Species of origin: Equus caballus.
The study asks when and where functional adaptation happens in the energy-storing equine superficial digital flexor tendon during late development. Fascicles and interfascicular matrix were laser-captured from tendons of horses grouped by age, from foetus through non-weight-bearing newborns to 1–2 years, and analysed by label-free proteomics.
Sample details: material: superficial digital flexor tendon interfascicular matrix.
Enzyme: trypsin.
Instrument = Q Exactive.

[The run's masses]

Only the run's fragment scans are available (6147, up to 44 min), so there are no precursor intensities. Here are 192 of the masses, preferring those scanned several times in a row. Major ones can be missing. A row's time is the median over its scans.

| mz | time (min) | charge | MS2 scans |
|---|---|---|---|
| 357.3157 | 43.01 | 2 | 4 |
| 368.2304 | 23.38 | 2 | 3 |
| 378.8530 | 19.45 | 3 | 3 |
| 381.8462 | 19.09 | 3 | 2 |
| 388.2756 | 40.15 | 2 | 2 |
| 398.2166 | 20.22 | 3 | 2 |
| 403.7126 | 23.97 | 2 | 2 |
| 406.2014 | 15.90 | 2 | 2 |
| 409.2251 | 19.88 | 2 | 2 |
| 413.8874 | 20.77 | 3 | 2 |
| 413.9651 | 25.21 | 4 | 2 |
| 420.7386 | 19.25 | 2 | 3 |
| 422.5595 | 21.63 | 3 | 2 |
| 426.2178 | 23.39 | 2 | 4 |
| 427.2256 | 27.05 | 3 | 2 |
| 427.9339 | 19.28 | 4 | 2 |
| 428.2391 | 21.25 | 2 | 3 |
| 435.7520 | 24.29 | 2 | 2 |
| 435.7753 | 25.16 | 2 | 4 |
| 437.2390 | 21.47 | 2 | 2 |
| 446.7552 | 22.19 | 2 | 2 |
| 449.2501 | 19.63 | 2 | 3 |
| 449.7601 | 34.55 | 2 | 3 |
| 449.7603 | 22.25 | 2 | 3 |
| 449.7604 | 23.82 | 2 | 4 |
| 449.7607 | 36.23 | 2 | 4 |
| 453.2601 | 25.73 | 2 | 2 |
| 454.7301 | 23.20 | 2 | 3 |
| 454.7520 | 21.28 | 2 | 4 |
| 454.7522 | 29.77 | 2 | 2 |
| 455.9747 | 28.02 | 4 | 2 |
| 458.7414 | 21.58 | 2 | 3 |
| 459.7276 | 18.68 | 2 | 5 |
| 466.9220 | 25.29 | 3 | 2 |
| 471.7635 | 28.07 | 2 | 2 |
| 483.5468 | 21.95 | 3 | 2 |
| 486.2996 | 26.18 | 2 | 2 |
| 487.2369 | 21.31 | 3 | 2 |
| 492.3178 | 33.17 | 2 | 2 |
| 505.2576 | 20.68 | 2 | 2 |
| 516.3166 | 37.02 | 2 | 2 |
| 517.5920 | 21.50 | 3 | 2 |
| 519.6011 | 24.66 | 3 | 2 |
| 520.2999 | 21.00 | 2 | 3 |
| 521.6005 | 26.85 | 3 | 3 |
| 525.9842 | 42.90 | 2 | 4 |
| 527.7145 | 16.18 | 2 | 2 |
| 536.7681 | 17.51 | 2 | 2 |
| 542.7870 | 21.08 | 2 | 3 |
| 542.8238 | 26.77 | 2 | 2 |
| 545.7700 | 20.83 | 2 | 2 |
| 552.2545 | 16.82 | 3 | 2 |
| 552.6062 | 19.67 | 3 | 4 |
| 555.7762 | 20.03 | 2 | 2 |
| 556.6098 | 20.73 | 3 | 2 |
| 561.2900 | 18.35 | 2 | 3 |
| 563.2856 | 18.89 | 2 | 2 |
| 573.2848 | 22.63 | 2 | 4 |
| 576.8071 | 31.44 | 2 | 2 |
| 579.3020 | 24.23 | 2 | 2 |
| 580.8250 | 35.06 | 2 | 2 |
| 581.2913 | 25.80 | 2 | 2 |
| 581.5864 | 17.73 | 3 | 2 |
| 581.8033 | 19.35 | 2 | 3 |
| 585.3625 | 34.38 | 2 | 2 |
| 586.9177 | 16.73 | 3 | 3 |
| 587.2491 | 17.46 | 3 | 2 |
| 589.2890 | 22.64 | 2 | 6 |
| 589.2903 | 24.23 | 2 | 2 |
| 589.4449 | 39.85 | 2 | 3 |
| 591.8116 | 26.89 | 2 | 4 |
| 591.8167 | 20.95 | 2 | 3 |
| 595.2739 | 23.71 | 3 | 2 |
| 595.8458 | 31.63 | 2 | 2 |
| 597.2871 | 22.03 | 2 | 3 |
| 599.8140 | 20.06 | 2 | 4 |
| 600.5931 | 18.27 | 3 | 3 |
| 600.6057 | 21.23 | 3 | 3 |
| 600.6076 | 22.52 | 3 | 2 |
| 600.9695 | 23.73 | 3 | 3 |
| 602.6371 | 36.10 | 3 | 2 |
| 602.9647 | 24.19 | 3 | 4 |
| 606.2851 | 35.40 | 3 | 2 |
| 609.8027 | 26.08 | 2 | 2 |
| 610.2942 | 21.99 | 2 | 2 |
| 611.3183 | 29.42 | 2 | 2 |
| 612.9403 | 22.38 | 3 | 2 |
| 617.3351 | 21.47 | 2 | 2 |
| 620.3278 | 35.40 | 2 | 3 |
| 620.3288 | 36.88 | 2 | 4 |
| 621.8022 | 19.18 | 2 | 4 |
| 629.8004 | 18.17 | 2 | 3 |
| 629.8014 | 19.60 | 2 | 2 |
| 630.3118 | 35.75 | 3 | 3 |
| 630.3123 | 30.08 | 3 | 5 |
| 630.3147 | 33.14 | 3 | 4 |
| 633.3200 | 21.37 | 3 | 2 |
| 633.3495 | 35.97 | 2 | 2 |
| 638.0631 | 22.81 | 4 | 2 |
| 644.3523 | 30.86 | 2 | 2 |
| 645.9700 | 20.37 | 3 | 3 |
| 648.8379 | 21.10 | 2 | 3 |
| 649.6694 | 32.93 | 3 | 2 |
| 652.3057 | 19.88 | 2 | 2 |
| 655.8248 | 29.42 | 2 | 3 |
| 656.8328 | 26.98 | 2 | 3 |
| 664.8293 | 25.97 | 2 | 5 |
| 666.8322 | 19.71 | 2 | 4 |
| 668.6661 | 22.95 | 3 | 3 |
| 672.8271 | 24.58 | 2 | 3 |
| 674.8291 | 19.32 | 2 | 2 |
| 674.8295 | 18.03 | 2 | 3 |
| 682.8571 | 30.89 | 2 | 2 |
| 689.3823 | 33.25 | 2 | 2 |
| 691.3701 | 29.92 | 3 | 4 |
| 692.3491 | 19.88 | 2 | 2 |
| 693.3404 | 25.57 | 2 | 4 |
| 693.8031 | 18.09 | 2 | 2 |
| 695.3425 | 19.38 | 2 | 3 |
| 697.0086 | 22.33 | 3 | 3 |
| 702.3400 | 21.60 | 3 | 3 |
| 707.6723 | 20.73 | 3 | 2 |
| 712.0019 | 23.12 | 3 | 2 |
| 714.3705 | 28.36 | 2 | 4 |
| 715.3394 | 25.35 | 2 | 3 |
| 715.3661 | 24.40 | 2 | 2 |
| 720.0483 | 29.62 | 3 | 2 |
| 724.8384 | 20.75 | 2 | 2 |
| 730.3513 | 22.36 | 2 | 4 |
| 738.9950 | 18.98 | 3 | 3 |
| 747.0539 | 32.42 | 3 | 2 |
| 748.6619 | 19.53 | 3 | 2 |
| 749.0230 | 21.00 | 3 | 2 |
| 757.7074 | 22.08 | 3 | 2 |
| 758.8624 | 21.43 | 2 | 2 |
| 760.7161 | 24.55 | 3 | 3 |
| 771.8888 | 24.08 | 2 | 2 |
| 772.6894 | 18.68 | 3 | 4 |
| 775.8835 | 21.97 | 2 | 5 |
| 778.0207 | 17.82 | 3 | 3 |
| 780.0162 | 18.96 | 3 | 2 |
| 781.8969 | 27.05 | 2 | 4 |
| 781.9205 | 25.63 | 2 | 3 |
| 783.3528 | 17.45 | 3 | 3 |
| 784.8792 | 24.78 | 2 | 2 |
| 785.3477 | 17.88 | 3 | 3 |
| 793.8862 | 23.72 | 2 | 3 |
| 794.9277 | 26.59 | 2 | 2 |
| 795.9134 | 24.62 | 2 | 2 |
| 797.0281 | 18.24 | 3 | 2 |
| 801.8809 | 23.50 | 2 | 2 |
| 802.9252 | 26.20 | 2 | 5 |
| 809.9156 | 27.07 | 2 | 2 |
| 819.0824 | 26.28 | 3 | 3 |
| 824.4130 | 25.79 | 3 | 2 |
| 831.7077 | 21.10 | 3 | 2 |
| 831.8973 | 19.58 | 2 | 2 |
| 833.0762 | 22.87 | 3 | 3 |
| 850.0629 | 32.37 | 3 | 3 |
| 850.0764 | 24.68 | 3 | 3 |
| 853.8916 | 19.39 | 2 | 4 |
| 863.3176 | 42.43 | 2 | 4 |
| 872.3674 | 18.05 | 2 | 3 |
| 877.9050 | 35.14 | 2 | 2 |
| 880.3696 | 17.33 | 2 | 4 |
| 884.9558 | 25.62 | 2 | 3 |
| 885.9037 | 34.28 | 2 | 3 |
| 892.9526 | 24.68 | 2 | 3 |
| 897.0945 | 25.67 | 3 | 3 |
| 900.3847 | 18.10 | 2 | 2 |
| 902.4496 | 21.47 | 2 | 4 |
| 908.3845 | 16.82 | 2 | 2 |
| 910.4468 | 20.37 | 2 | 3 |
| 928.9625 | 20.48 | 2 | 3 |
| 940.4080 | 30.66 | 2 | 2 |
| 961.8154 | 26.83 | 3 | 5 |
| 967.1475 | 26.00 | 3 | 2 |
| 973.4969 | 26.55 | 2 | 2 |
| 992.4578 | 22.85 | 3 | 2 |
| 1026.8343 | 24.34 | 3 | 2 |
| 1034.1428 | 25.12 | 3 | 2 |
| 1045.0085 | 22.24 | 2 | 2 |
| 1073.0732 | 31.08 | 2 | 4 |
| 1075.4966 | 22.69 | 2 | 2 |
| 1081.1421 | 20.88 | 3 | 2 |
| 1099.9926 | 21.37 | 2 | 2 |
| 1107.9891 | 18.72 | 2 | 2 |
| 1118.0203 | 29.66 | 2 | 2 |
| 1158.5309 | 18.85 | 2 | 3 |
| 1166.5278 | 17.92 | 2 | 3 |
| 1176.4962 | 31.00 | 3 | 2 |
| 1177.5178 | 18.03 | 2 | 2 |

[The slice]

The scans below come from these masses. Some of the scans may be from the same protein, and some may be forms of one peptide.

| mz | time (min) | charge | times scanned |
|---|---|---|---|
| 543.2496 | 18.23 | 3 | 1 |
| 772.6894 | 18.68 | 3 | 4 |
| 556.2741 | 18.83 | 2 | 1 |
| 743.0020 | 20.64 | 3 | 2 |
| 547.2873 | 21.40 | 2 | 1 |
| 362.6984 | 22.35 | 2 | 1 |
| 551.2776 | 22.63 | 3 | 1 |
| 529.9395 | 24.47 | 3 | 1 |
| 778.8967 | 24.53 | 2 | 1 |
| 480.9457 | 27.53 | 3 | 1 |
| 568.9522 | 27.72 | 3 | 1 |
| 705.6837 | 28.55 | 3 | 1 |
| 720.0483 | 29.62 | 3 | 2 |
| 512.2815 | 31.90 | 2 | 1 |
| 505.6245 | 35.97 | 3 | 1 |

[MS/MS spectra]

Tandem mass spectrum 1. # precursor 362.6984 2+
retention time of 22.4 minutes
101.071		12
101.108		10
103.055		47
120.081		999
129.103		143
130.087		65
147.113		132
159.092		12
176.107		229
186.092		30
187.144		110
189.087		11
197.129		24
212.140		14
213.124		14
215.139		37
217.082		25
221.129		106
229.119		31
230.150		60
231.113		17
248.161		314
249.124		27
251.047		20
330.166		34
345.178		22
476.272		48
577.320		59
Match: not identified

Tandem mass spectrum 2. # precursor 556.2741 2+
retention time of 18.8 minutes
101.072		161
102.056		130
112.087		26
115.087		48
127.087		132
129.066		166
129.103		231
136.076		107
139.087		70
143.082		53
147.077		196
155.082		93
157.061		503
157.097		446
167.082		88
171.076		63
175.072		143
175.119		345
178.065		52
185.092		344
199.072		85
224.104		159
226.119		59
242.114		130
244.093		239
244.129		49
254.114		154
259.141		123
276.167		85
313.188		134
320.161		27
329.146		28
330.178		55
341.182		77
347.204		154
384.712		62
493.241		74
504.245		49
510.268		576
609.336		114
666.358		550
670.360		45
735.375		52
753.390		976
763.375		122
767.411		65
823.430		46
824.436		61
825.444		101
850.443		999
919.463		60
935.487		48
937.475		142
Match: SSSPSGVYATR - 0.99
Peaks accounted for:
- y(1), 175.119
- y(2), 276.167
- y(3), 347.204
- y(4), 510.268
- y(5), 609.336
- y(6), 666.358
- y(7), 753.390
- y(8), 850.443
- y(9), 937.475
- b(2), 175.072
- y(2)-NH3, 259.141
- y(3)-NH3, 330.178
- y(4)-NH3, 493.241
- y(7)-H2O, 735.375
- y(9)-H2O, 919.463
- y(10)-NH3²⁺, 504.245
- b(2)-H2O, 157.061
- b(3)-H2O, 244.093
- a(2), 147.077
- int GV-CO, 129.103
- int GV, 157.097
- int SP-H2O, 167.082
- int SP, 185.092
- int PSG-H2O, 224.104
- int SGV-H2O, 226.119
- int PSG, 242.114
- int SGV, 244.129
- int GVY, 320.161
- int SPSG, 329.146
- int PSGV, 341.182
- imm(R-NH3), 112.087
- imm(Y), 136.076

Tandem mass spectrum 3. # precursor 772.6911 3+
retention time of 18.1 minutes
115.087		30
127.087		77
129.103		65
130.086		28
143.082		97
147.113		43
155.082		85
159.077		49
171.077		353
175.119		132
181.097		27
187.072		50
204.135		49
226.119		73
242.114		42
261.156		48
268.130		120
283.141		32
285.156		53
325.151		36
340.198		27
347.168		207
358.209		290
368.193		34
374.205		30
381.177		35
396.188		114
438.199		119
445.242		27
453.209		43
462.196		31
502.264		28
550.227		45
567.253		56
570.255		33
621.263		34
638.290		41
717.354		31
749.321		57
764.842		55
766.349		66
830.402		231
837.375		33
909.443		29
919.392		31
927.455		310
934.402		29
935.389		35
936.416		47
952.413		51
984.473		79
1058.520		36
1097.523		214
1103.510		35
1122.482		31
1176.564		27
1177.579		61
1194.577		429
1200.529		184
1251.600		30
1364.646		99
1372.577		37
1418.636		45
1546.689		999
Match: GEP(ox)GPQGNAGAP(ox)GPP(ox)GPP(ox)GASGSPGGK - 0.70; something unlisted - 0.30
Peaks accounted for:
- y(1), 147.113
- y(2), 204.135
- y(3), 261.156
- y(4), 358.209
- y(5), 445.242
- y(6), 502.264
- y(9), 717.354
- y(10), 830.402
- y(11), 927.455
- y(12), 984.473
- y(13), 1097.523
- y(14), 1194.577
- y(15), 1251.600
- y(16), 1364.646
- b(2), 187.072
- b(11), 952.413
- b(13), 1122.482
- y(1)-H2O, 129.103
- y(1)-NH3, 130.086
- y(4)-H2O, 340.198
- y(11)-H2O, 909.443
- y(14)-H2O, 1176.564
- b(7)-H2O, 621.263
- b(11)-H2O, 934.402
- b(11)-NH3, 935.389
- b(16)-NH3, 1372.577
- a(2), 159.077
- int GP-CO, 127.087
- int P(ox)G-CO, 143.082
- int GP, 155.082
- int P(ox)G, 171.077
- int PQ, 226.119
- int GAP(ox), 242.114
- int P(ox)GP, 268.130
- int GPQ, 283.141
- int GPP(ox)G, 325.151
- int P(ox)GPP(ox), 381.177
- int P(ox)GPQ, 396.188
- int P(ox)GPP(ox)G, 438.199
- int P(ox)GPQG, 453.209
- int P(ox)GPQGN, 567.253

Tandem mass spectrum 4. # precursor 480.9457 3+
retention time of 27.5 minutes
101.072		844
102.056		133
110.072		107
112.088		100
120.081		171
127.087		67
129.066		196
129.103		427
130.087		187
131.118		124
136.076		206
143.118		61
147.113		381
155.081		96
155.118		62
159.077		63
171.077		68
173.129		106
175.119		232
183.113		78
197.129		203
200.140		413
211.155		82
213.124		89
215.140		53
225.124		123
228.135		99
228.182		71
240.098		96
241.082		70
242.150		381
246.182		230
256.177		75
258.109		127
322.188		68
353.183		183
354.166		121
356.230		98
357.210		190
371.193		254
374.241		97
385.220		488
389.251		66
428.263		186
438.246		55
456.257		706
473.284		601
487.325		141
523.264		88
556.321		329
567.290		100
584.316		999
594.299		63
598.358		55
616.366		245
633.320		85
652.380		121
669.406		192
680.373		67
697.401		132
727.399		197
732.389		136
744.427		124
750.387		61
Match: RVEAQLQELQVK - 0.99
Peaks accounted for:
- y(1), 147.113
- y(2), 246.182
- y(3), 374.241
- y(4), 487.325
- y(5), 616.366
- y(6), 744.427
- b(2), 256.177
- b(3), 385.220
- b(4), 456.257
- b(5), 584.316
- b(6), 697.401
- y(1)-H2O, 129.103
- y(1)-NH3, 130.087
- y(3)-H2O, 356.230
- y(3)-NH3, 357.210
- y(5)-H2O, 598.358
- y(6)-NH3, 727.399
- b(2)-NH3²⁺, 120.081
- b(4)-H2O, 438.246
- b(5)-NH3, 567.290
- b(6)-NH3, 680.373
- a(2), 228.182
- a(4), 428.263
- a(5), 556.321
- a(6), 669.406
- int LQE-H2O, 353.183
- int LQE, 371.193
- imm(Q), 101.072
- imm(E), 102.056
- imm(R-NH3), 112.088

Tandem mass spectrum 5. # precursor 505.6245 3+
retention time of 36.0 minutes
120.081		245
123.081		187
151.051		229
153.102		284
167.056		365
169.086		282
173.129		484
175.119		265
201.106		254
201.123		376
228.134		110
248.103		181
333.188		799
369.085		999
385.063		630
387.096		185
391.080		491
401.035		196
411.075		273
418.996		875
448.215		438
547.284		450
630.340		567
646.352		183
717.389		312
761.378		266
Match: SLVQAVTVAVVDGTR - 0.99
Peaks accounted for:
- y(1), 175.119
- y(3), 333.188
- y(4), 448.215
- y(5), 547.284
- y(6), 646.352
- y(7), 717.389
- b(2), 201.123
- a(2), 173.129

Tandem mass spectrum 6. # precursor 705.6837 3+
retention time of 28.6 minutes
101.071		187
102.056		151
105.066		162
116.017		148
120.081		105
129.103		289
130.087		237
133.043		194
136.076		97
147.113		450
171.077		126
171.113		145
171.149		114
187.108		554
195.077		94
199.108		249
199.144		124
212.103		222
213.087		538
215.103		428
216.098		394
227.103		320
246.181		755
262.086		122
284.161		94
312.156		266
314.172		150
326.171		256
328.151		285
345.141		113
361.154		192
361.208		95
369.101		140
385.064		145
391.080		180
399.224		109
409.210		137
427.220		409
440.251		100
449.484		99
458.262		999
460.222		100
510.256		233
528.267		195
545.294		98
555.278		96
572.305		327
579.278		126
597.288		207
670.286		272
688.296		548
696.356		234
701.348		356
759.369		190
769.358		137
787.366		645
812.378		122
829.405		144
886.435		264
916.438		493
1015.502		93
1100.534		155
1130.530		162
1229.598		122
Match: TPEVTC(cam)VVVDVSQENPDVK - 0.99
Peaks accounted for:
- y(1), 147.113
- y(2), 246.181
- y(3), 361.208
- y(4), 458.262
- y(5), 572.305
- y(6), 701.348
- y(7), 829.405
- y(8), 916.438
- y(9), 1015.502
- y(10), 1130.530
- y(11), 1229.598
- b(2), 199.108
- b(3), 328.151
- b(4), 427.220
- b(5), 528.267
- b(6), 688.296
- b(7), 787.366
- b(8), 886.435
- b(10), 1100.534
- y(1)-H2O, 129.103
- y(1)-NH3, 130.087
- y(4)-H2O, 440.251
- y(5)-NH3, 555.278
- y(7)-NH3, 812.378
- b(4)-H2O, 409.210
- b(5)-H2O, 510.256
- b(6)-H2O, 670.286
- b(7)-H2O, 769.358
- a(2), 171.113
- a(4), 399.224
- a(7), 759.369
- int VV-CO, 171.149
- int VS, 187.108
- int VV, 199.144
- int NP, 212.103
- int PD, 213.087
- int VD, 215.103
- int SQ, 216.098
- int PE, 227.103
- int TC(cam), 262.086
- int PDV, 312.156
- int VVD, 314.172
- int PEV, 326.171
- int SQE, 345.141
- int VTC(cam), 361.154
- int VTC(cam)V, 460.222
- imm(Q), 101.071
- imm(E), 102.056
- imm(C(cam)), 133.043

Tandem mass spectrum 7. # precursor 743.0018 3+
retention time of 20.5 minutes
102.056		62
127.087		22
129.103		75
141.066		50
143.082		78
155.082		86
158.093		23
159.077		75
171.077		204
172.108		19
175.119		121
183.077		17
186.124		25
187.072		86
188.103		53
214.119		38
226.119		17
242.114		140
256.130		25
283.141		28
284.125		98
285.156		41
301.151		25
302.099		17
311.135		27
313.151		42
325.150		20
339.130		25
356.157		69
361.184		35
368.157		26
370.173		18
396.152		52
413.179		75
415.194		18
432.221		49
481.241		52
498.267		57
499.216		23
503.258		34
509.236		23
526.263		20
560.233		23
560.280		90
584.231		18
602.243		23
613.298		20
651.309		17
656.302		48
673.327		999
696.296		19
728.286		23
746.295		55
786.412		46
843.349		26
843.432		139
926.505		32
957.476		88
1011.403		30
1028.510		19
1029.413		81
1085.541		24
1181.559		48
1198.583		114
Match: GEDGKDGSPGEP(ox)GANGLP(ox)GAAGER - 0.90
Peaks accounted for:
- y(1), 175.119
- y(3), 361.184
- y(4), 432.221
- y(5), 503.258
- y(6), 560.280
- y(7), 673.327
- y(8), 786.412
- y(9), 843.432
- y(10), 957.476
- y(11), 1028.510
- y(12), 1085.541
- y(13), 1198.583
- b(2), 187.072
- b(3), 302.099
- b(6), 602.243
- b(8), 746.295
- b(9), 843.349
- b(11), 1029.413
- y(1)-NH3, 158.093
- y(4)-NH3, 415.194
- y(7)-NH3, 656.302
- y(13)-NH3, 1181.559
- b(6)-H2O, 584.231
- b(8)-H2O, 728.286
- b(11)-H2O, 1011.403
- a(2), 159.077
- int PG-CO, 127.087
- int AA, 143.082
- int PG, 155.082
- int P(ox)G, 171.077
- int GK, 186.124
- int GSP, 242.114
- int PGE, 284.125
- int NGL, 285.156
- int DGK, 301.151
- int P(ox)GAA, 313.151
- int P(ox)GAN, 356.157
- int P(ox)GAAG, 370.173
- int P(ox)GANG, 413.179
- int P(ox)GAAGE, 499.216
- int P(ox)GANGL, 526.263
- imm(E), 102.056

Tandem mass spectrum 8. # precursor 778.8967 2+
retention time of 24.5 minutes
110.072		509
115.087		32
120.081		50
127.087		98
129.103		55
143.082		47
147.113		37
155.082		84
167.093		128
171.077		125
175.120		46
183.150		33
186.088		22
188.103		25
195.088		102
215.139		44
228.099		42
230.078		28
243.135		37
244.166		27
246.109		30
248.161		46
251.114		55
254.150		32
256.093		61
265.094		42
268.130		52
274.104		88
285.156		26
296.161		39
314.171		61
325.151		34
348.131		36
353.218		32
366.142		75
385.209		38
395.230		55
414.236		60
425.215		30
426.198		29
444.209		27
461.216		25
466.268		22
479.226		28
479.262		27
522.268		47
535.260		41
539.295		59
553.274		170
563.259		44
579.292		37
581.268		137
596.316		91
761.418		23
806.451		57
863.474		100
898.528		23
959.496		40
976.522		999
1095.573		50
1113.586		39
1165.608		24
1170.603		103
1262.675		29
Match: DGTLGHP(ox)GPIGPP(ox)GPR - 0.70; something unlisted - 0.30
Peaks accounted for:
- y(1), 175.120
- y(5), 539.295
- y(6), 596.316
- y(8), 806.451
- y(9), 863.474
- y(10), 976.522
- y(11), 1113.586
- y(12), 1170.603
- b(3), 274.104
- b(5), 444.209
- b(6), 581.268
- y(4)-NH3, 425.215
- y(5)-NH3, 522.268
- y(6)-NH3, 579.292
- y(10)-NH3, 959.496
- b(3)-H2O, 256.093
- b(5)-H2O, 426.198
- b(6)-H2O, 563.259
- a(3), 246.109
- a(6), 553.274
- int GP-CO, 127.087
- int P(ox)G-CO, 143.082
- int GP, 155.082
- int GH-CO, 167.093
- int P(ox)G, 171.077
- int GH, 195.088
- int TL, 215.139
- int HP(ox), 251.114
- int P(ox)GP, 268.130
- int GPP(ox)G, 325.151
- imm(H), 110.072

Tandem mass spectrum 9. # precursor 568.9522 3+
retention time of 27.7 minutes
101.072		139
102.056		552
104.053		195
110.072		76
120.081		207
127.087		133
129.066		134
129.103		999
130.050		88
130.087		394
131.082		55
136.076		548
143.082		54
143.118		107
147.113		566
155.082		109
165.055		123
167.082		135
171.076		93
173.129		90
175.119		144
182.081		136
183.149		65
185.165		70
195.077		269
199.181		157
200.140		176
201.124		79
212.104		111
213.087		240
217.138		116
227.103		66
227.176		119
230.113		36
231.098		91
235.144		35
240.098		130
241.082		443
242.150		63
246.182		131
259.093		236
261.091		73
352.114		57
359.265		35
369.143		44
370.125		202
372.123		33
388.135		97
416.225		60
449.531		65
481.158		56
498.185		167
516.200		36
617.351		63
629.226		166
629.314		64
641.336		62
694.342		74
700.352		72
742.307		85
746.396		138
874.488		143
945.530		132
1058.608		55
Match: QEEEMIAKEEELVK - 0.99
Peaks accounted for:
- y(1), 147.113
- y(2), 246.182
- y(3), 359.265
- y(5), 617.351
- y(6), 746.396
- y(7), 874.488
- y(8), 945.530
- y(9), 1058.608
- b(4), 516.200
- y(1)-H2O, 129.103
- y(1)-NH3, 130.087
- b(2)-H2O, 240.098
- b(2)-NH3, 241.082
- b(3)-H2O, 369.143
- b(3)-NH3, 370.125
- b(4)-H2O, 498.185
- b(5)-H2O, 629.226
- b(6)-H2O, 742.307
- a(1), 101.072
- a(2), 230.113
- int EEE, 388.135
- imm(E), 102.056
- imm(M), 104.053

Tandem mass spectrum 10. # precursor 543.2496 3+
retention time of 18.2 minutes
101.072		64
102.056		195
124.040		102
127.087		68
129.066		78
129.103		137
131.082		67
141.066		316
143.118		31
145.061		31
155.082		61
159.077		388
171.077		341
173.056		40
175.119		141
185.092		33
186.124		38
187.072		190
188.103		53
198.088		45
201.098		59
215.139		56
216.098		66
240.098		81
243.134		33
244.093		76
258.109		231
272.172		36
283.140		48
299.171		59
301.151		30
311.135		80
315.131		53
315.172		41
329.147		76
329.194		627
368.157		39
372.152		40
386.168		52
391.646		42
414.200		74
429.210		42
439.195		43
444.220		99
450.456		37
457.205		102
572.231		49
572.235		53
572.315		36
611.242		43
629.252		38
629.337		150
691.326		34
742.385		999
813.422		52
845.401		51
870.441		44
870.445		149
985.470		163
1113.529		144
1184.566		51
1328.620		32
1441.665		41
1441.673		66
Match: GEP(ox)GSAGADGAP(ox)GKDGPR - 0.90
Peaks accounted for:
- y(1), 175.119
- y(2), 272.172
- y(3), 329.194
- y(4), 444.220
- y(5), 572.315
- y(6), 629.337
- y(6)²⁺, 315.172
- y(7), 742.385
- y(8), 813.422
- y(9), 870.441
- y(10), 985.470
- y(12), 1113.529
- y(13), 1184.566
- y(15), 1328.620
- y(16), 1441.665
- b(2), 187.072
- b(7), 572.231
- a(2), 159.077
- int AG-CO, 101.072
- int GP-CO, 127.087
- int AG, 129.066
- int GS, 145.061
- int GP, 155.082
- int P(ox)G, 171.077
- int DG, 173.056
- int AP(ox), 185.092
- int GK, 186.124
- int GSA-H2O, 198.088
- int GSA, 216.098
- int P(ox)GS-H2O, 240.098
- int GAD, 244.093
- int P(ox)GS, 258.109
- int P(ox)GK, 299.171
- int GKD, 301.151
- int AGAD, 315.131
- int P(ox)GSA, 329.147
- int P(ox)GSAG, 386.168
- int P(ox)GKD, 414.200
- int P(ox)GSAGA, 457.205
- imm(E), 102.056

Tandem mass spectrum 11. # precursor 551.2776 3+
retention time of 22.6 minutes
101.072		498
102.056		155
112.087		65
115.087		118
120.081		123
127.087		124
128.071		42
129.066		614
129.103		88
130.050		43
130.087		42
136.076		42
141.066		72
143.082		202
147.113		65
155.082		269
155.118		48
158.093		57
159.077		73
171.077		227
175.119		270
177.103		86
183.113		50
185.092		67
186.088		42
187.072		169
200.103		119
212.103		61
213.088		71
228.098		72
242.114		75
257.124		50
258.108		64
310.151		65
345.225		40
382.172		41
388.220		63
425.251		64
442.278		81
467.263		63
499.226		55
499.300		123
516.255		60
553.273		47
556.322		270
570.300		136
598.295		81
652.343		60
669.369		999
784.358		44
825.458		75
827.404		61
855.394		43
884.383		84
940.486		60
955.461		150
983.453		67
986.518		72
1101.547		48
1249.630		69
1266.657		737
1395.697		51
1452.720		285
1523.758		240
Match: GAAGEP(ox)GRDGVP(ox)GGPGIR - 0.70; something unlisted - 0.30
Peaks accounted for:
- y(1), 175.119
- y(3), 345.225
- y(4), 442.278
- y(5), 499.300
- y(6), 556.322
- y(7), 669.369
- y(9), 825.458
- y(10), 940.486
- y(13), 1266.657
- y(14), 1395.697
- y(15), 1452.720
- y(16), 1523.758
- b(2), 129.066
- b(3), 200.103
- b(4), 257.124
- b(10), 884.383
- b(11), 983.453
- y(1)-NH3, 158.093
- y(4)-NH3, 425.251
- y(7)-NH3, 652.343
- y(13)-NH3, 1249.630
- a(2), 101.072
- a(11), 955.461
- int AA-CO, 115.087
- int GP-CO, 127.087
- int AA, 143.082
- int GP, 155.082
- int GE-CO, 159.077
- int P(ox)G, 171.077
- int GE, 187.072
- int GGP, 212.103
- int P(ox)GG, 228.098
- int AGE, 258.108
- int P(ox)GGPG, 382.172
- int P(ox)GRDG, 499.226
- int P(ox)GRDGV, 598.295
- imm(E), 102.056
- imm(R-NH3), 112.087

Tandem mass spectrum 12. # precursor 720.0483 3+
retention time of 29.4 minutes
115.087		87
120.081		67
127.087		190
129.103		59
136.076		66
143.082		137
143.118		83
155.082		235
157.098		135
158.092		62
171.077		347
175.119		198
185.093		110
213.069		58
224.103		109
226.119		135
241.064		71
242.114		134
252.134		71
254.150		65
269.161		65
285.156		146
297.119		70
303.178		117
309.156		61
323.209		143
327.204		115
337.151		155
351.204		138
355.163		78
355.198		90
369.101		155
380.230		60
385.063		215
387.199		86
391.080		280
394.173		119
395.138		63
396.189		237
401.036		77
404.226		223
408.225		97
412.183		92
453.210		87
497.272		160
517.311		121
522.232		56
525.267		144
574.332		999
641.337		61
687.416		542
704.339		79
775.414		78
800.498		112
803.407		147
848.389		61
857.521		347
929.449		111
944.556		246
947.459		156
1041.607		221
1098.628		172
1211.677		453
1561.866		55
Match: GSP(ox)GPQGPPGVP(ox)GPSGLIGITGAR - 0.65; GSPGP(ox)QGPPGVP(ox)GPSGLIGITGAR - 0.05; something unlisted - 0.30
Fragments explained for the leading candidate:
- y(1), 175.119
- y(3), 303.178
- y(4), 404.226
- y(5), 517.311
- y(6), 574.332
- y(7), 687.416
- y(8), 800.498
- y(9), 857.521
- y(10), 944.556
- y(11), 1041.607
- y(12), 1098.628
- y(13), 1211.677
- y(17), 1561.866
- b(5), 412.183
- b(10), 848.389
- b(11), 947.459
- y(1)-NH3, 158.092
- y(4)-NH3, 387.199
- b(4)-H2O, 297.119
- b(5)-H2O, 394.173
- b(6)-H2O, 522.232
- b(11)-H2O, 929.449
- int GP-CO, 127.087
- int GV-CO, 129.103
- int P(ox)G-CO, 143.082
- int GP, 155.082
- int GV, 157.098
- int P(ox)G, 171.077
- int PS, 185.093
- int GPS-H2O, 224.103
- int PQ, 226.119
- int GPS, 242.114
- int GPP, 252.134
- int PGV, 254.150
- int GPPG, 309.156
- int PPGV, 351.204
- int SP(ox)GP, 355.163
- int PSGL, 355.198
- int P(ox)GPQ, 396.189
- int P(ox)GPQG, 453.210
- int P(ox)GPSGL, 525.267

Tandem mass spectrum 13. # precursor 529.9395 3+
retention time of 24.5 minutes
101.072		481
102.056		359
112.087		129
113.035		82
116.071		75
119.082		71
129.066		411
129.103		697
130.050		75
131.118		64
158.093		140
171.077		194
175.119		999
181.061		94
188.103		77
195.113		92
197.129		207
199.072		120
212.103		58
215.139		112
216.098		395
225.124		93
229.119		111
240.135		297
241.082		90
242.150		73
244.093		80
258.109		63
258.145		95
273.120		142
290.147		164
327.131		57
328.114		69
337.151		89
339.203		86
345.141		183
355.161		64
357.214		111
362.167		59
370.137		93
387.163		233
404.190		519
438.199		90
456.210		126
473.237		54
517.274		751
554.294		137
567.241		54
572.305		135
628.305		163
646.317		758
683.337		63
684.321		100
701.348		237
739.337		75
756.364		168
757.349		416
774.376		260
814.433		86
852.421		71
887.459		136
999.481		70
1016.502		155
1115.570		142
Match: TNEKVELQELNDR - 0.99
Peaks accounted for:
- y(1), 175.119
- y(2), 290.147
- y(3), 404.190
- y(4), 517.274
- y(5), 646.317
- y(6), 774.376
- y(7), 887.459
- y(8), 1016.502
- y(9), 1115.570
- b(2), 216.098
- b(3), 345.141
- b(4), 473.237
- b(5), 572.305
- b(6), 701.348
- b(7), 814.433
- y(1)-NH3, 158.093
- y(2)-NH3, 273.120
- y(3)-NH3, 387.163
- y(5)-H2O, 628.305
- y(6)-H2O, 756.364
- y(6)-NH3, 757.349
- y(8)-NH3, 999.481
- b(2)-NH3, 199.072
- b(3)-H2O, 327.131
- b(3)-NH3, 328.114
- b(4)-NH3, 456.210
- b(5)-H2O, 554.294
- b(6)-H2O, 683.337
- b(6)-NH3, 684.321
- a(2), 188.103
- int VE, 229.119
- int EK-H2O, 240.135
- int LQ, 242.150
- int NE, 244.093
- int QE, 258.109
- int EK, 258.145
- int EKV-H2O, 339.203
- int EKV, 357.214
- imm(Q), 101.072
- imm(E), 102.056
- imm(R-NH3), 112.087

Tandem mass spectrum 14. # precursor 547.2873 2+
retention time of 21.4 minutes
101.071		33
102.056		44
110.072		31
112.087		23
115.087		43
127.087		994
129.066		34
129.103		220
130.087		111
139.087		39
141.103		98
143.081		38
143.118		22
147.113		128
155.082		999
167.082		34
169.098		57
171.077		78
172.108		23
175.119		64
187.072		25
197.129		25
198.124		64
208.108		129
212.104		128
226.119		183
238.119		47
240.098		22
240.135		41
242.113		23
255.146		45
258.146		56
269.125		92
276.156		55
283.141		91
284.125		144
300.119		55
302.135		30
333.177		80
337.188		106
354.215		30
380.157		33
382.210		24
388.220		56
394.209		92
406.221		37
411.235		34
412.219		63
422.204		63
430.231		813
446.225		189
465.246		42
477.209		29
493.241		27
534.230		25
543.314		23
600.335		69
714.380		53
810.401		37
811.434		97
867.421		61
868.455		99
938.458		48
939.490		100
Match: GPAGPNGLPGEK - 0.99
Peaks accounted for:
- y(1), 147.113
- y(2), 276.156
- y(3), 333.177
- y(4), 430.231
- y(5), 543.314
- y(6), 600.335
- y(7), 714.380
- y(8), 811.434
- y(8)²⁺, 406.221
- y(9), 868.455
- y(10), 939.490
- b(2), 155.082
- b(3), 226.119
- b(4), 283.141
- y(1)-H2O, 129.103
- y(1)-NH3, 130.087
- y(2)-H2O, 258.146
- y(4)-H2O, 412.219
- b(3)-H2O, 208.108
- b(6)-NH3, 477.209
- b(7)-NH3, 534.230
- a(2), 127.087
- a(3), 198.124
- a(4), 255.146
- int AG-CO, 101.071
- int AG, 129.066
- int PA-CO, 141.103
- int PA, 169.098
- int GE, 187.072
- int PN, 212.104
- int GPN, 269.125
- int PGE, 284.125
- int PNGL, 382.210
- imm(E), 102.056

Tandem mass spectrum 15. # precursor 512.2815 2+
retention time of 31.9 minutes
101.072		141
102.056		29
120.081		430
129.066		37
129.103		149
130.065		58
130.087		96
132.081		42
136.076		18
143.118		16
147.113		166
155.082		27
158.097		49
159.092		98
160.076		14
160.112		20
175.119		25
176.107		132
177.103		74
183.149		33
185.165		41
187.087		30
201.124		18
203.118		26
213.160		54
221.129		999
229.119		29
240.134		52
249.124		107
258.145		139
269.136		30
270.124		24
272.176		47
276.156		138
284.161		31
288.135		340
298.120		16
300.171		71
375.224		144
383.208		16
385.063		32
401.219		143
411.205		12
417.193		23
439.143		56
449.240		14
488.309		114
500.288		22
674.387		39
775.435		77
Match: TFTWLVEK - 0.99
Peaks accounted for:
- y(1), 147.113
- y(2), 276.156
- y(3), 375.224
- y(4), 488.309
- y(5), 674.387
- y(6), 775.435
- b(2), 249.124
- y(1)-H2O, 129.103
- y(1)-NH3, 130.087
- y(2)-H2O, 258.145
- a(2), 221.129
- int LV-CO, 185.165
- int VE-CO, 201.124
- int LV, 213.160
- int VE, 229.119
- int TW-H2O, 270.124
- int WL-CO, 272.176
- int TW, 288.135
- int WL, 300.171
- int TWL-H2O, 383.208
- int TWL, 401.219
- int TWLV, 500.288
- imm(E), 102.056
- imm(F), 120.081
- imm(W), 159.092

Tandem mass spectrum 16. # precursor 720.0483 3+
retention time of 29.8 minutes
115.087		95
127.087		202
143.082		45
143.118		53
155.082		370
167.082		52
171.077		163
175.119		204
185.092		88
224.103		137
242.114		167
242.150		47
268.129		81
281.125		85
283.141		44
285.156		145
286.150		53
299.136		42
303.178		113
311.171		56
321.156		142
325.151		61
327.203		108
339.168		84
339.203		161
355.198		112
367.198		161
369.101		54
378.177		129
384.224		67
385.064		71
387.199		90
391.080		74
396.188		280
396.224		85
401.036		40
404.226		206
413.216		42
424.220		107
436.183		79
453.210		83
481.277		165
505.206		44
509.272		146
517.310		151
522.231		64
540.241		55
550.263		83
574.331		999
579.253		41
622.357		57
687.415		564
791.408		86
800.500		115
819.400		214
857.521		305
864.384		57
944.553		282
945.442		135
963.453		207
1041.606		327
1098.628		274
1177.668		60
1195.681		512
Match: GSPGP(ox)QGPP(ox)GVPGPSGLIGITGAR - 0.60; GSP(ox)GPQGPP(ox)GVPGPSGLIGITGAR - 0.05; something unlisted - 0.35
Fragments explained for the leading candidate:
- y(1), 175.119
- y(3), 303.178
- y(4), 404.226
- y(5), 517.310
- y(6), 574.331
- y(7), 687.415
- y(8), 800.500
- y(9), 857.521
- y(10), 944.553
- y(11), 1041.606
- y(12), 1098.628
- y(13), 1195.681
- b(3), 242.114
- b(4), 299.136
- b(6), 540.241
- b(10), 864.384
- b(11), 963.453
- y(3)-NH3, 286.150
- y(4)-NH3, 387.199
- y(13)-H2O, 1177.668
- b(3)-H2O, 224.103
- b(4)-H2O, 281.125
- b(6)-H2O, 522.231
- b(7)-H2O, 579.253
- b(11)-H2O, 945.442
- int PG-CO, 127.087
- int GP(ox)-CO, 143.082
- int PG, 155.082
- int SP-H2O, 167.082
- int GP(ox), 171.077
- int SP, 185.092
- int PGP(ox), 268.129
- int QGP, 283.141
- int GVPG, 311.171
- int GPP(ox)G, 325.151
- int PGPS, 339.168
- int PSGL, 355.198
- int PP(ox)GV, 367.198
- int PGP(ox)Q, 396.188
- int P(ox)GVPG, 424.220
- int PGP(ox)QG, 453.210
- int PGPSGL, 509.272
- int PGP(ox)QGP, 550.263

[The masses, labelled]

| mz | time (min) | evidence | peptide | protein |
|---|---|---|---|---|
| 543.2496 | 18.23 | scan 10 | GEP(ox)GSAGADGAP(ox)GKDGPR | COL3A1 |
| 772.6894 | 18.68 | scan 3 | GEP(ox)GPQGNAGAP(ox)GPP(ox)GPP(ox)GASGSPGGK (uncertain) | COL3A1, if the peptide is right |
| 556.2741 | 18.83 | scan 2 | SSSPSGVYATR | VIM |
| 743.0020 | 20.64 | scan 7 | GEDGKDGSPGEP(ox)GANGLP(ox)GAAGER | COL3A1 |
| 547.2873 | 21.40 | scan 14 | GPAGPNGLPGEK | COL3A1 |
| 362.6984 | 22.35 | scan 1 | not assigned | - |
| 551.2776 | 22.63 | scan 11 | GAAGEP(ox)GRDGVP(ox)GGPGIR (uncertain) | COL3A1, if the peptide is right |
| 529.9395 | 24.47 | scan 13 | TNEKVELQELNDR | VIM |
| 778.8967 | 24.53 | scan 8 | DGTLGHP(ox)GPIGPP(ox)GPR (uncertain) | COL3A1, if the peptide is right |
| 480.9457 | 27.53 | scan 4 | RVEAQLQELQVK | MYH9 |
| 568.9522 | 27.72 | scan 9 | QEEEMIAKEEELVK | MYH9 |
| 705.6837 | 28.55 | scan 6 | TPEVTC(cam)VVVDVSQENPDVK | IGHC1 |
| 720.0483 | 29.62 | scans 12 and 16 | GSP(ox)GPQGPPGVP(ox)GPSGLIGITGAR (uncertain) | COL3A1, if the peptide is right |
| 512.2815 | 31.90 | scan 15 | TFTWLVEK | MYO1C |
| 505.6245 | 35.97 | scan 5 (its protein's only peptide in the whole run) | SLVQAVTVAVVDGTR | AKAP12 (rests on one peptide) |

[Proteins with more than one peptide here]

- Scans 2 and 13: 2 peptides of Vimentin (VIM, F7B5C4). These scans cover residues 54-64 and 101-113 of its 471 residues.
- Scans 4 and 9: 2 peptides of Myosin-9 (MYH9, F6X485). These scans cover residues 864-877 and 1270-1281 of its 1981 residues.
- Scans 7, 10 and 14: 3 peptides of Collagen type III alpha 1 chain (COL3A1, A0A9L0T3T3). These scans cover residues 459-482, 489-500 and 741-758 of its 1463 residues. Scans 3, 8, 11, 12 and 16 may belong here too.